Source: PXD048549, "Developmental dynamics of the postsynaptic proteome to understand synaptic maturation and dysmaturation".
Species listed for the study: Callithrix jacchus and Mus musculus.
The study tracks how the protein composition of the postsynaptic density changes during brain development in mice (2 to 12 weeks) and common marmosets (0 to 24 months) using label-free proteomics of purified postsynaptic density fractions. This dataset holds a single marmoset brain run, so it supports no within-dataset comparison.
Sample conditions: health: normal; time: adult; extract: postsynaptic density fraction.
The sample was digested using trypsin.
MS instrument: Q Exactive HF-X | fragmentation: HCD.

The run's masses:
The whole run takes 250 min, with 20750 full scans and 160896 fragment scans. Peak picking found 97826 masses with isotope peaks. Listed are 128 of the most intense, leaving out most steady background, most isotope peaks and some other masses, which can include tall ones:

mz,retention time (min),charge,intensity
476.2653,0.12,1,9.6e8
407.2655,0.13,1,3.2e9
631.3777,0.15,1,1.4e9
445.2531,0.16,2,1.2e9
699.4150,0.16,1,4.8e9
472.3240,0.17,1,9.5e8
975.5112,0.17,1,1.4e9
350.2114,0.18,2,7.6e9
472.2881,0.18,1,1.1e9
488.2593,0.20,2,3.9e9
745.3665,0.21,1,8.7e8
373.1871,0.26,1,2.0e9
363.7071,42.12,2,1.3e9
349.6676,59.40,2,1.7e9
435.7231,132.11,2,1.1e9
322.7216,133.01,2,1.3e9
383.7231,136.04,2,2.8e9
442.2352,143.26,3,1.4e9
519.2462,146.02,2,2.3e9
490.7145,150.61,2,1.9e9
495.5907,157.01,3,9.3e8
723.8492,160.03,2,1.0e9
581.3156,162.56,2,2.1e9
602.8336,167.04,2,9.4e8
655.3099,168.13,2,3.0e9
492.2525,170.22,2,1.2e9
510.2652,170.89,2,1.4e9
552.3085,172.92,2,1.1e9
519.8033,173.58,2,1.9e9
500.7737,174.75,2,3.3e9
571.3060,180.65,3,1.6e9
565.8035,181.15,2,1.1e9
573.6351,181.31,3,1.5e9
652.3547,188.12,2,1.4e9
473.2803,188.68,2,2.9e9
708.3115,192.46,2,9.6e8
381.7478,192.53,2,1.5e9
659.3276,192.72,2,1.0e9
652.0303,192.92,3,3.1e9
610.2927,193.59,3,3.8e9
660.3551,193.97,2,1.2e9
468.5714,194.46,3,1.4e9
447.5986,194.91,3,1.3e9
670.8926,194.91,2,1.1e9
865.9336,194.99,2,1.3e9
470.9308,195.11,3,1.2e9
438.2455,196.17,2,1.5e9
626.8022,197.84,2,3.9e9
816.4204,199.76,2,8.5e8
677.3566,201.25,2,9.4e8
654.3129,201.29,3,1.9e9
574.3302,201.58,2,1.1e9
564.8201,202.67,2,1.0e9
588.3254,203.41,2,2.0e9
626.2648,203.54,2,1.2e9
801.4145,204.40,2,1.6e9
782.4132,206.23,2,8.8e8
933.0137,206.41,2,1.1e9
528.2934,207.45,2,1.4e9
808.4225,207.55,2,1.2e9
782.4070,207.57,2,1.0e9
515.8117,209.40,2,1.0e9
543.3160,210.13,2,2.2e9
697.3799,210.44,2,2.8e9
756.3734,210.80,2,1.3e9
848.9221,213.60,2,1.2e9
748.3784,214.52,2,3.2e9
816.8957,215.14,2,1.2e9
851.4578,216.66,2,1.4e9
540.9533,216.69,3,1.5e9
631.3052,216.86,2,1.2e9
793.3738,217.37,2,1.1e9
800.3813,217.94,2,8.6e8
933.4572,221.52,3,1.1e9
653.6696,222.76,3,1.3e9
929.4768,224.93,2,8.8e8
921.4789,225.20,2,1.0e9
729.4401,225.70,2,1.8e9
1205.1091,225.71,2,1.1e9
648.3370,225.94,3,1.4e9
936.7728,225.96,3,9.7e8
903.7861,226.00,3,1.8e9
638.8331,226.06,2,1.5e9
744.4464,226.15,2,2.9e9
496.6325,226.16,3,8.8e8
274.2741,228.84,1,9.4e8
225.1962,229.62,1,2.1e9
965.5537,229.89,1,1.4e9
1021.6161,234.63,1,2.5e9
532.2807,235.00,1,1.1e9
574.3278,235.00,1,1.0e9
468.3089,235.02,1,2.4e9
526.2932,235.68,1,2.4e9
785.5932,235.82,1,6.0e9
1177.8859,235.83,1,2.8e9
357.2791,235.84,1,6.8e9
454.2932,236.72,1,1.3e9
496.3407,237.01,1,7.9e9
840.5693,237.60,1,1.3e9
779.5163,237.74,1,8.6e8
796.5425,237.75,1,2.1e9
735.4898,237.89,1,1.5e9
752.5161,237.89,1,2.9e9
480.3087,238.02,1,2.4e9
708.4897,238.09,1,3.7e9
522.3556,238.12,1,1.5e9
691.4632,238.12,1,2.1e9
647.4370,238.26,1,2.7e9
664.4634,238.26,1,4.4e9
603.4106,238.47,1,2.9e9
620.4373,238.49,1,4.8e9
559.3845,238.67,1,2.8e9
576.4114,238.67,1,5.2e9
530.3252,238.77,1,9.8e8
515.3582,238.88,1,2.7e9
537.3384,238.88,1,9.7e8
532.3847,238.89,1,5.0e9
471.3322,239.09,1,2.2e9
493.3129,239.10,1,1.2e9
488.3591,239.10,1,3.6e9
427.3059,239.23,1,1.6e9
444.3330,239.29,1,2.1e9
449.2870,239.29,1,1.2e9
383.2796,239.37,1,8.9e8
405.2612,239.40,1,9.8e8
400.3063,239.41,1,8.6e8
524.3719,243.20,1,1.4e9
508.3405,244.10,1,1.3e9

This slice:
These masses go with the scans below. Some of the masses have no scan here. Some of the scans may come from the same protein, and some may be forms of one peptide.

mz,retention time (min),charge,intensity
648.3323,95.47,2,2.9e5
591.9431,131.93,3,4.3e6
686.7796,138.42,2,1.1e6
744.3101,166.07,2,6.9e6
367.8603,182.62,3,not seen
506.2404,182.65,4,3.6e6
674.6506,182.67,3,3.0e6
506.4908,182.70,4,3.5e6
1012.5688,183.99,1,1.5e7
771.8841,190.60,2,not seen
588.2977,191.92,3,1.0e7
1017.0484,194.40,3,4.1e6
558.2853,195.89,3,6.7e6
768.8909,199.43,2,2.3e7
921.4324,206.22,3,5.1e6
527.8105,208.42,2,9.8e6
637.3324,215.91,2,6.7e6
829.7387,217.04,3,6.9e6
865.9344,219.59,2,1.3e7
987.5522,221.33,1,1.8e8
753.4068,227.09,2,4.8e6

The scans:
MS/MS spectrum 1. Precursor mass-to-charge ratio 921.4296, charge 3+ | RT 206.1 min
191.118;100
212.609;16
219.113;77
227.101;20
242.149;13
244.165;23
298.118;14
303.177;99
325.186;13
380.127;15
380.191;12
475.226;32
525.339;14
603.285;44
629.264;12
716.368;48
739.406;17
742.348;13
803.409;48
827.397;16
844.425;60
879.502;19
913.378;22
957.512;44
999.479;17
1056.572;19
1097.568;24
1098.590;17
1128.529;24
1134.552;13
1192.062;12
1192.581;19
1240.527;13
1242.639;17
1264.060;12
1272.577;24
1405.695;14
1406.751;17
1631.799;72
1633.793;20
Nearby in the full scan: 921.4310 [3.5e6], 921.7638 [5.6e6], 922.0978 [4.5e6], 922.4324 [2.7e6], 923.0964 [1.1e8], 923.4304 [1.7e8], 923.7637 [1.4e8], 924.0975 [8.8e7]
Likeliest peptide: FAC[+58.0055]N[+0.9840]GTVIEHPEYGEVIQLQGDQR, 0.95
Protein: Eukaryotic translation initiation factor 1 (EIF1, A0A2R8M2V6) (or a close relative)
Labelled peaks: y2 (303.177) | y4 (475.226) | y5 (603.285) | y6 (716.368) | y7 (844.425) | y8 (957.512) | y9 (1056.572) | y11 (1242.639) | y12 (1405.695) | y14 (1631.799) | y20++ (1134.552) | y21++ (1192.062) | y22++ (1272.577) | b2 (219.113) | b3 (380.127) | y7-NH3 (827.397) | y22-NH3++ (1264.060) | a2 (191.118) | int PE (227.101) | int IQ (242.149) | int IEH (380.191)

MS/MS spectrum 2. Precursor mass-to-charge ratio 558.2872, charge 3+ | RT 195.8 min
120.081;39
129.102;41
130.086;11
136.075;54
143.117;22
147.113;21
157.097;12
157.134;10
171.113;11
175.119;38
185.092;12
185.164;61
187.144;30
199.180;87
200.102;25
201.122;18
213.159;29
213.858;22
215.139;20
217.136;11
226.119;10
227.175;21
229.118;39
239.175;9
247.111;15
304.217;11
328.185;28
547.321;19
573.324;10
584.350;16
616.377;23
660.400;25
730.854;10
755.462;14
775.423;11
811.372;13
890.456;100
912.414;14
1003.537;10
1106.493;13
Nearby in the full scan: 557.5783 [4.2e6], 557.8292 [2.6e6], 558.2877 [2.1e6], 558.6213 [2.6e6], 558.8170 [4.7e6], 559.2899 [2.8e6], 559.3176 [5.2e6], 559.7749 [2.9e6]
Likeliest peptide: VLPSGIGHTTNC[+58.0055]FLR, 0.90
Protein: Mitofusin 2 (MFN2, A0A8I3WM39)
Labelled peaks: y1 (175.119) | y6 (811.372) | y7 (912.414) | y9 (1106.493) | y13++ (730.854) | b2 (213.159) | a2 (185.164) | imm. F (120.081)

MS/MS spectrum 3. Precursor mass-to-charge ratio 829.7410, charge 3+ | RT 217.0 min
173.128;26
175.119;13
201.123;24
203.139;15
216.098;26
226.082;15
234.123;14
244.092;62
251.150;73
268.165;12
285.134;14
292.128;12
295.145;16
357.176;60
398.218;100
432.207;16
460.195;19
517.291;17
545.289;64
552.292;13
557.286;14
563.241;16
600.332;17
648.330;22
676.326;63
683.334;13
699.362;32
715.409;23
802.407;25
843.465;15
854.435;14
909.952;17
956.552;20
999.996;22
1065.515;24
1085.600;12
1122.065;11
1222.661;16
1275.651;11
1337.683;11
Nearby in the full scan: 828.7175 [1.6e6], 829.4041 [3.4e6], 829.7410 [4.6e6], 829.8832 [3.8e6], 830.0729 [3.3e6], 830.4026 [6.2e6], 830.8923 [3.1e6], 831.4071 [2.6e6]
Likeliest peptide: NELMYQLEQDHELQGILQER as its M+1 isotope, 0.99
Protein: ATP-dependent RNA helicase A (DHX9, U3CWY8)
Labelled peaks: y1 (175.119) | y6 (715.409) | y7 (843.465) | y8 (956.552) | y9 (1085.600) | y10 (1222.661) | y11 (1337.683) | y14++ (854.435) | y16++ (999.996) | y17++ (1065.515) | y18++ (1122.065) | b2 (244.092) | b3 (357.176) | y15-NH3++ (909.952) | b2-H2O (226.082) | a2 (216.098)

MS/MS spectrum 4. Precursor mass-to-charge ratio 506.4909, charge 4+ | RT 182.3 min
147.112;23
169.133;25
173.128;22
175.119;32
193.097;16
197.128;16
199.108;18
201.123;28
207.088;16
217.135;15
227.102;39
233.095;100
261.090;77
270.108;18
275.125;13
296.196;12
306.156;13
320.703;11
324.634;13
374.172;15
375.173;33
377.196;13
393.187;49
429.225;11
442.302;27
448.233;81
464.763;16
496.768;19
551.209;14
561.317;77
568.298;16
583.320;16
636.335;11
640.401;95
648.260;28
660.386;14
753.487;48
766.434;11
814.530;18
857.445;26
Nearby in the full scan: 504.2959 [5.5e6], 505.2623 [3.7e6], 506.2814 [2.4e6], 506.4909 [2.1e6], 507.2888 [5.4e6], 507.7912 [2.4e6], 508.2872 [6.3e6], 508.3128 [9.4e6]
Likeliest peptide: IQLEHHISPGDFPDC[+58.0055]QK as its M+1 isotope, 0.25
Protein: EH domain containing 2 (EHD2, U3BV70), if the peptide is right
Labelled peaks: y1 (147.112) | y4 (551.209) | y5 (648.260) | y5++ (324.634)

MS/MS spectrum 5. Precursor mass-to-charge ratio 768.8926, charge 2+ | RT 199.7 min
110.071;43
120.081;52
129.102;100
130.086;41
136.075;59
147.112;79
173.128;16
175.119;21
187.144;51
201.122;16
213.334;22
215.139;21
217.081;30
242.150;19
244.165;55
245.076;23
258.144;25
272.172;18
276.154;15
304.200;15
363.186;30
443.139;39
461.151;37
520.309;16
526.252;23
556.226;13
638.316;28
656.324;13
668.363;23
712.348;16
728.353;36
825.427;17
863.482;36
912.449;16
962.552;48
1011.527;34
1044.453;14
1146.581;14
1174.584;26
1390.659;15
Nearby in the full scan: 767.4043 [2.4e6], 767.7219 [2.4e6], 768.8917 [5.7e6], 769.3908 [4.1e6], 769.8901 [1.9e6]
Likeliest peptide: [+42.0106]-AC[+58.0055]ARPLISVYSEK, 0.99
Protein: Large ribosomal subunit protein uL4 (Rpl4, Q9D8E6, Mus musculus)
Labelled peaks: y1 (147.112) | y2 (276.154) | y3 (363.186) | y4 (526.252) | b6 (712.348) | b7 (825.427) | b8 (912.449) | b9 (1011.527) | b10 (1174.584) | b12 (1390.659) | y1-H2O (129.102) | y1-NH3 (130.086) | y2-H2O (258.144) | imm. Y (136.075)

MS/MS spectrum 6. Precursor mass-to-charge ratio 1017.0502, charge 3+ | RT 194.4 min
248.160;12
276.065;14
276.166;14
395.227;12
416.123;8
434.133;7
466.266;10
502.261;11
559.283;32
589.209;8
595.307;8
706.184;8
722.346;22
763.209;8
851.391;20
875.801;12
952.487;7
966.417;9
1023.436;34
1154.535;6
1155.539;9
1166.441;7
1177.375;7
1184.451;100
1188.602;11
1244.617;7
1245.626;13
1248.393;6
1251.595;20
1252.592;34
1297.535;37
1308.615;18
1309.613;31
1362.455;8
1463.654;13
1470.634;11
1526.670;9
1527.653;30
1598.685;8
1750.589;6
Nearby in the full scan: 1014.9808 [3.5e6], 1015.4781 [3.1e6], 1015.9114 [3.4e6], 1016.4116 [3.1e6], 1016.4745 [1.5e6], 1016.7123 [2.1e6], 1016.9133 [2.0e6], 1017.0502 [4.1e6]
Likeliest peptide: DKDDDGGEDDDANC[+58.0055]NLIC[+58.0055]GDEYGPETR as its M+2 isotope, 0.99
Protein: ATP-dependent RNA helicase A (DHX9, U3CWY8)
Labelled peaks: y2 (276.166) | y4 (502.261) | y5 (559.283) | y6 (722.346) | y7 (851.391) | y8 (966.417) | y9 (1023.436) | y10 (1184.451) | y11 (1297.535) | b5 (589.209) | b11 (1177.375) | b13 (1362.455) | b16 (1750.589) | b16++ (875.801) | y10-H2O (1166.441) | int NC[+58.0055] (276.065)

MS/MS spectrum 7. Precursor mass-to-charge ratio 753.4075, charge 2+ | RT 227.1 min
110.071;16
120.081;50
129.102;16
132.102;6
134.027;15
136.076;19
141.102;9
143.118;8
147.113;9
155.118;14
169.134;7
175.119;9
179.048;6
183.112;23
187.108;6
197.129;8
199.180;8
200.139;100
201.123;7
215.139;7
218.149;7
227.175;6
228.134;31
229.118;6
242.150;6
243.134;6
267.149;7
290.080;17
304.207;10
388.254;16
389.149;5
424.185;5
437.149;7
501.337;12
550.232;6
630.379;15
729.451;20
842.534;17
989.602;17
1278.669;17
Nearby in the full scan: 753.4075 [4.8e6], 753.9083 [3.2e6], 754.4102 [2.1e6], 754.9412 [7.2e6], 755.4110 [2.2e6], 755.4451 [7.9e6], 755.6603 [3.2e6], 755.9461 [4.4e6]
Likeliest peptide: NIC[+58.0055]QFLVEIGLAK, 0.99
Protein: Eukaryotic translation initiation factor 1 (EIF1, A0A2R8M2V6)
Labelled peaks: y1 (147.113) | y2 (218.149) | y4 (388.254) | y5 (501.337) | y6 (630.379) | y7 (729.451) | y8 (842.534) | y9 (989.602) | y11 (1278.669) | b2 (228.134) | b3 (389.149) | y1-H2O (129.102) | y2-NH3 (201.123) | a2 (200.139) | int EI-CO (215.139) | int VE (229.118) | int GLA (242.150) | int EI (243.134) | int C[+58.0055]Q (290.080) | int C[+58.0055]QF (437.149) | int IC[+58.0055]QF (550.232) | imm. F (120.081)

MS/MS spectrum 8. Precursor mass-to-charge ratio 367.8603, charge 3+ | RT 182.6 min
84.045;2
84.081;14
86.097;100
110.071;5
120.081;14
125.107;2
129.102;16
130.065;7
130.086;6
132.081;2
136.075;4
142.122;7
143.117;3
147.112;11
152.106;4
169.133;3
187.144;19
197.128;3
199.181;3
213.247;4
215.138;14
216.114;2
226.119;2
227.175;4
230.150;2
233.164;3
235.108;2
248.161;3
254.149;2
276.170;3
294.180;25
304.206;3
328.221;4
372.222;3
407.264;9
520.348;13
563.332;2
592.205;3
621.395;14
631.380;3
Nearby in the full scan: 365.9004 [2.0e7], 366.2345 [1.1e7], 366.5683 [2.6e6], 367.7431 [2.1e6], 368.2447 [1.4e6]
Likeliest peptide: unknown

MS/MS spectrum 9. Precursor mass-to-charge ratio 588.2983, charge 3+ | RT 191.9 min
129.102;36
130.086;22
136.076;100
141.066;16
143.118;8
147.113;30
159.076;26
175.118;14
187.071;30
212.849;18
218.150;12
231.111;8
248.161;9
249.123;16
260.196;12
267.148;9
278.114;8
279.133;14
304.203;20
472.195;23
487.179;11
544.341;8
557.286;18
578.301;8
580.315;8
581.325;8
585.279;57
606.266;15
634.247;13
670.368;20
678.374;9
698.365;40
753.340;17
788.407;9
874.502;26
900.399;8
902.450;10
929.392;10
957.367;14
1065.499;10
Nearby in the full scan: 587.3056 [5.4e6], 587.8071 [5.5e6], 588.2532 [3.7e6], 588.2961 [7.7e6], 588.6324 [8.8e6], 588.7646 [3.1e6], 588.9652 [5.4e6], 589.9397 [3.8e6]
Likeliest peptide: RGPC[+58.0055]IIYNEDNGIIK, 0.99
Protein: Large ribosomal subunit protein uL4 (Rpl4, Q9D8E6, Mus musculus)
Labelled peaks: y1 (147.113) | y2 (260.196) | y5 (544.341) | y7 (788.407) | y8 (902.450) | b4 (472.195) | b5 (585.279) | b6 (698.365) | y1-H2O (129.102) | y1-NH3 (130.086) | a5 (557.286) | a6 (670.368) | int YN (278.114) | imm. Y (136.076)

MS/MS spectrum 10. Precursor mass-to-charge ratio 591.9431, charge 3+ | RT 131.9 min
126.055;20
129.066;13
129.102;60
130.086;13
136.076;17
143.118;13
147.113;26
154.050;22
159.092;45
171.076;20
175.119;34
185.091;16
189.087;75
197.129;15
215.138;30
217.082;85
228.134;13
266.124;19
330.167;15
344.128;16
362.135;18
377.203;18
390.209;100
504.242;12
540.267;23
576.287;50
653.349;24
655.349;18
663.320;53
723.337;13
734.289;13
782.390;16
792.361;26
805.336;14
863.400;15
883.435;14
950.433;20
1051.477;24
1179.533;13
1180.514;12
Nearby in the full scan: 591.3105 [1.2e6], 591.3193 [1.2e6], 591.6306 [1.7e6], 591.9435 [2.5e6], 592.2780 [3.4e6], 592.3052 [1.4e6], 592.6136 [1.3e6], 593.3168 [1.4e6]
Likeliest peptide: SELAGHQTSAESWGTGR, 0.99
Protein: Large ribosomal subunit protein uL4 (Rpl4, Q9D8E6, Mus musculus)
Labelled peaks: y1 (175.119) | y4 (390.209) | y5 (576.287) | y6 (663.320) | y7 (792.361) | y8 (863.400) | y9 (950.433) | y10 (1051.477) | y11 (1179.533) | b2 (217.082) | b3 (330.167) | b7 (723.337) | b12-H2O (1180.514) | a2 (189.087) | int AG (129.066) | int HQ (266.124) | imm. W (159.092)

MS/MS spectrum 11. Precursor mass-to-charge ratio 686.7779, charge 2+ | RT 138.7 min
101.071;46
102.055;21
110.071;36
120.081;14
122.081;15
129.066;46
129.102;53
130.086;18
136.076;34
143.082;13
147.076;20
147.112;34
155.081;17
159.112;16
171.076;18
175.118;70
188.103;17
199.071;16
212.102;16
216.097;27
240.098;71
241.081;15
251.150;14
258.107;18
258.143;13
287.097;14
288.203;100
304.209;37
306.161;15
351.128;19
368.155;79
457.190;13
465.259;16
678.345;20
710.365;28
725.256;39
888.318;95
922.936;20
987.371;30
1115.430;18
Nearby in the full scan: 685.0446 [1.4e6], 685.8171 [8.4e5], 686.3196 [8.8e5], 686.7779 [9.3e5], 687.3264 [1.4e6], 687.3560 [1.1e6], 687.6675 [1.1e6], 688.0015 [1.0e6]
Likeliest peptide: EQQVYC[+58.0055]EEMR, 0.99
Protein: Mitofusin 2 (MFN2, A0A8I3WM39)
Labelled peaks: y1 (175.118) | y2 (306.161) | y5 (725.256) | y6 (888.318) | y8 (1115.430) | b2 (258.107) | b2-H2O (240.098) | b2-NH3 (241.081) | b3-H2O (368.155) | a1 (102.055) | imm. Q (101.071) | imm. Y (136.076)

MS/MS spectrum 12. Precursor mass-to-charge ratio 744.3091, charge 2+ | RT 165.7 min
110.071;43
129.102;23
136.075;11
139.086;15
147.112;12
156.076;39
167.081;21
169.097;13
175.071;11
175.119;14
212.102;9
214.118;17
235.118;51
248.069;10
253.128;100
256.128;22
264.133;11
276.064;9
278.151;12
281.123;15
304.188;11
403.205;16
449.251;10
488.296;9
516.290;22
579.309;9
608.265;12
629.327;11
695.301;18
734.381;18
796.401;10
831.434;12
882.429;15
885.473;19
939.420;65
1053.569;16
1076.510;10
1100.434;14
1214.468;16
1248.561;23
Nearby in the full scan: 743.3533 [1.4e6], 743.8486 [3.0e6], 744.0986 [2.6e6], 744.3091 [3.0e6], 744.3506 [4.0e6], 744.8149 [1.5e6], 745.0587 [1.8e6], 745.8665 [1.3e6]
Likeliest peptide: SSVNC[+58.0055]PFSSQDMK, 0.99
Protein: ATP-dependent RNA helicase A (DHX9, U3CWY8)
Labelled peaks: y1 (147.112) | y2 (278.151) | y5 (608.265) | y6 (695.301) | y8 (939.420) | y9 (1100.434) | y10 (1214.468) | b2 (175.071) | y1-H2O (129.102) | b3-H2O (256.128)

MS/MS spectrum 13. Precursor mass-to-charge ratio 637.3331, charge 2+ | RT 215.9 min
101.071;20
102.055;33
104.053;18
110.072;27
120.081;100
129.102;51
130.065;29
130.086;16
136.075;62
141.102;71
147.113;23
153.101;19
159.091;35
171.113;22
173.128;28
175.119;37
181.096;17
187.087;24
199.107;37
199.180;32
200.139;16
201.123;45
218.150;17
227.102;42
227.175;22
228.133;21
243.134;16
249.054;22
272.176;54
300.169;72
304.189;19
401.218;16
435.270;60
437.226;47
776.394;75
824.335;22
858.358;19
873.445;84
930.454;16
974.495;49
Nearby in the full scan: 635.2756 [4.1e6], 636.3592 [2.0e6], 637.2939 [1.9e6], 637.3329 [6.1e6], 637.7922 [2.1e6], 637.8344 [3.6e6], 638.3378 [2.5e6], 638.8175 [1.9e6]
Likeliest peptide: LWTPPEDFRL, 0.90
Protein: Large ribosomal subunit protein uL13m (MRPL13, F7GRV5)
Labelled peaks: y3 (435.270) | y6 (776.394) | y7 (873.445) | y7++ (437.226) | y8 (974.495) | b2 (300.169) | b3 (401.218) | a2 (272.176) | int TP-CO (171.113) | int TP-H2O (181.096) | int TP (199.107) | int PE (227.102) | imm. E (102.055) | imm. F (120.081) | imm. W (159.091)

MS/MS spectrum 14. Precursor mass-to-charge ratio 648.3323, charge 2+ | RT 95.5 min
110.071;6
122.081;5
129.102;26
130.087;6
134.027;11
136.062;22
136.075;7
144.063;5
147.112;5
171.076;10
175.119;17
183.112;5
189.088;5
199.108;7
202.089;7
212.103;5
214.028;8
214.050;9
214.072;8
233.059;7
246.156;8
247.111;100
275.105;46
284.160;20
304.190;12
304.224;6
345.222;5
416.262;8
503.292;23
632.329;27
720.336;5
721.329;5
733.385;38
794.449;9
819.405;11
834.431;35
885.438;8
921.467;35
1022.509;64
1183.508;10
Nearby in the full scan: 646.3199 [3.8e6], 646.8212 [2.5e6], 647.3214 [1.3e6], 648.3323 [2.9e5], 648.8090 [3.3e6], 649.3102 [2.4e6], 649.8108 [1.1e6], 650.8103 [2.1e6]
Likeliest peptide: not identified
Part of the spectrum fits: LC[+58.0055]TSTTESAVAR/2 at m/z 648.81, with y1 (175.119) | y2 (246.156) | b2 (275.105) | y3 (345.222) | y4 (416.262) | y5 (503.292) | y7 (733.385) | y8 (834.431) | y9 (921.467) | y10 (1022.509)

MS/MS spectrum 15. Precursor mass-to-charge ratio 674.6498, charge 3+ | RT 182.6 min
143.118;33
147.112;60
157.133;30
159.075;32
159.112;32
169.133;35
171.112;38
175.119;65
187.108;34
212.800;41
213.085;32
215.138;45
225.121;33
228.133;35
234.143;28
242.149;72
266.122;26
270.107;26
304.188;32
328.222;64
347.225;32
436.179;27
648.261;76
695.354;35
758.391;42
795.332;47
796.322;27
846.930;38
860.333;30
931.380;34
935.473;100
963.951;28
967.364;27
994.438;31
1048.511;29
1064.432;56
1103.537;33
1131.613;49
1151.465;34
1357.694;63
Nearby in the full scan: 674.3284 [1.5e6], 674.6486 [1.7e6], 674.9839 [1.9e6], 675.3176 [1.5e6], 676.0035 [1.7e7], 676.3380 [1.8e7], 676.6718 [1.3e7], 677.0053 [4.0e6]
Likeliest peptide: IQLEHHISPGDFPDC[+58.0055]QK, 0.99
Protein: EH domain containing 2 (EHD2, U3BV70)
Labelled peaks: y1 (147.112) | y5 (648.261) | y6 (795.332) | y9 (1064.432) | y10 (1151.465) | b2 (242.149) | b6 (758.391) | b2-NH3 (225.121) | int PGD (270.107)

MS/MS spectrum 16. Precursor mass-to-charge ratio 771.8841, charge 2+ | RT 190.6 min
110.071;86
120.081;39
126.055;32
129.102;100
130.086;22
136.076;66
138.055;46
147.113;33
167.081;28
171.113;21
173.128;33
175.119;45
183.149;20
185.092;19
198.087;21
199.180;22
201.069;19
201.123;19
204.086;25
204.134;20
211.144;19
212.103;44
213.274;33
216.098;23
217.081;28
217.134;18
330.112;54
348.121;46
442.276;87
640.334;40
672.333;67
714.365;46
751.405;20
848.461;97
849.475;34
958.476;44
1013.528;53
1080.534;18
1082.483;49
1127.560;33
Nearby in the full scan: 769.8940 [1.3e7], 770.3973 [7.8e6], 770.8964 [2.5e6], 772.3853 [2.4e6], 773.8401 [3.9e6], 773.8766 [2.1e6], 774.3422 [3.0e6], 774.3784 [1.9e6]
Likeliest peptide: QMGVNPEIEGEIAR, 0.60
Protein: NADH dehydrogenase [ubiquinone] 1 alpha subcomplex assembly factor 4 (NDUFAF4, F7IGP2), if the peptide is right
Labelled peaks: y1 (175.119) | y9 (1013.528) | y10 (1127.560)

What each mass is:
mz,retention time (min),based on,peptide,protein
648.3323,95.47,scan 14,no label,-
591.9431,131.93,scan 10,SELAGHQTSAESWGTGR,Rpl4
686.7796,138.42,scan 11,EQQVYC[+58.0055]EEMR,MFN2
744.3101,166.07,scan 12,SSVNC[+58.0055]PFSSQDMK,DHX9
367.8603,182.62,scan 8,no label,-
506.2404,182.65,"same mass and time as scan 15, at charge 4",IQLEHHISPGDFPDC[+58.0055]QK,EHD2
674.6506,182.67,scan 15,IQLEHHISPGDFPDC[+58.0055]QK,EHD2
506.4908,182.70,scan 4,IQLEHHISPGDFPDC[+58.0055]QK as its M+1 isotope (only a guess),"EHD2, if the peptide is right"
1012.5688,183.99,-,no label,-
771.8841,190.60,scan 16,QMGVNPEIEGEIAR (uncertain),"NDUFAF4, if the peptide is right"
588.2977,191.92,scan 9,RGPC[+58.0055]IIYNEDNGIIK,Rpl4
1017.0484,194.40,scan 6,DKDDDGGEDDDANC[+58.0055]NLIC[+58.0055]GDEYGPETR as its M+2 isotope,DHX9
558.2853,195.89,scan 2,VLPSGIGHTTNC[+58.0055]FLR,MFN2
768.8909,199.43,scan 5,[+42.0106]-AC[+58.0055]ARPLISVYSEK,Rpl4
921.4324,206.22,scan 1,FAC[+58.0055]N[+0.9840]GTVIEHPEYGEVIQLQGDQR,EIF1 (or a close relative)
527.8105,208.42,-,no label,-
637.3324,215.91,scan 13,LWTPPEDFRL,MRPL13
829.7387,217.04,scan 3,NELMYQLEQDHELQGILQER as its M+1 isotope,DHX9
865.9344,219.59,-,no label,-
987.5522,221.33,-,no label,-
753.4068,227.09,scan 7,NIC[+58.0055]QFLVEIGLAK,EIF1

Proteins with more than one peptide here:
- Scans 1 and 7: 2 peptides of Eukaryotic translation initiation factor 1 (EIF1, A0A2R8M2V6). These scans cover residues 67-90 and 92-104 of its 113 residues. 1 of the peptides could also come from a close relative.
- Scans 2 and 11: 2 peptides of Mitofusin 2 (MFN2, A0A8I3WM39). These scans cover residues 192-206 and 456-465 of its 828 residues.
- Scans 3, 6 and 12: 3 peptides of ATP-dependent RNA helicase A (DHX9, U3CWY8). These scans cover residues 366-385, 595-621 and 1025-1037 of its 1270 residues.
- Scans 5, 9 and 10: 3 peptides of Large ribosomal subunit protein uL4 (Rpl4, Q9D8E6, Mus musculus). These scans cover residues 2-14, 55-71 and 205-219 of its 419 residues.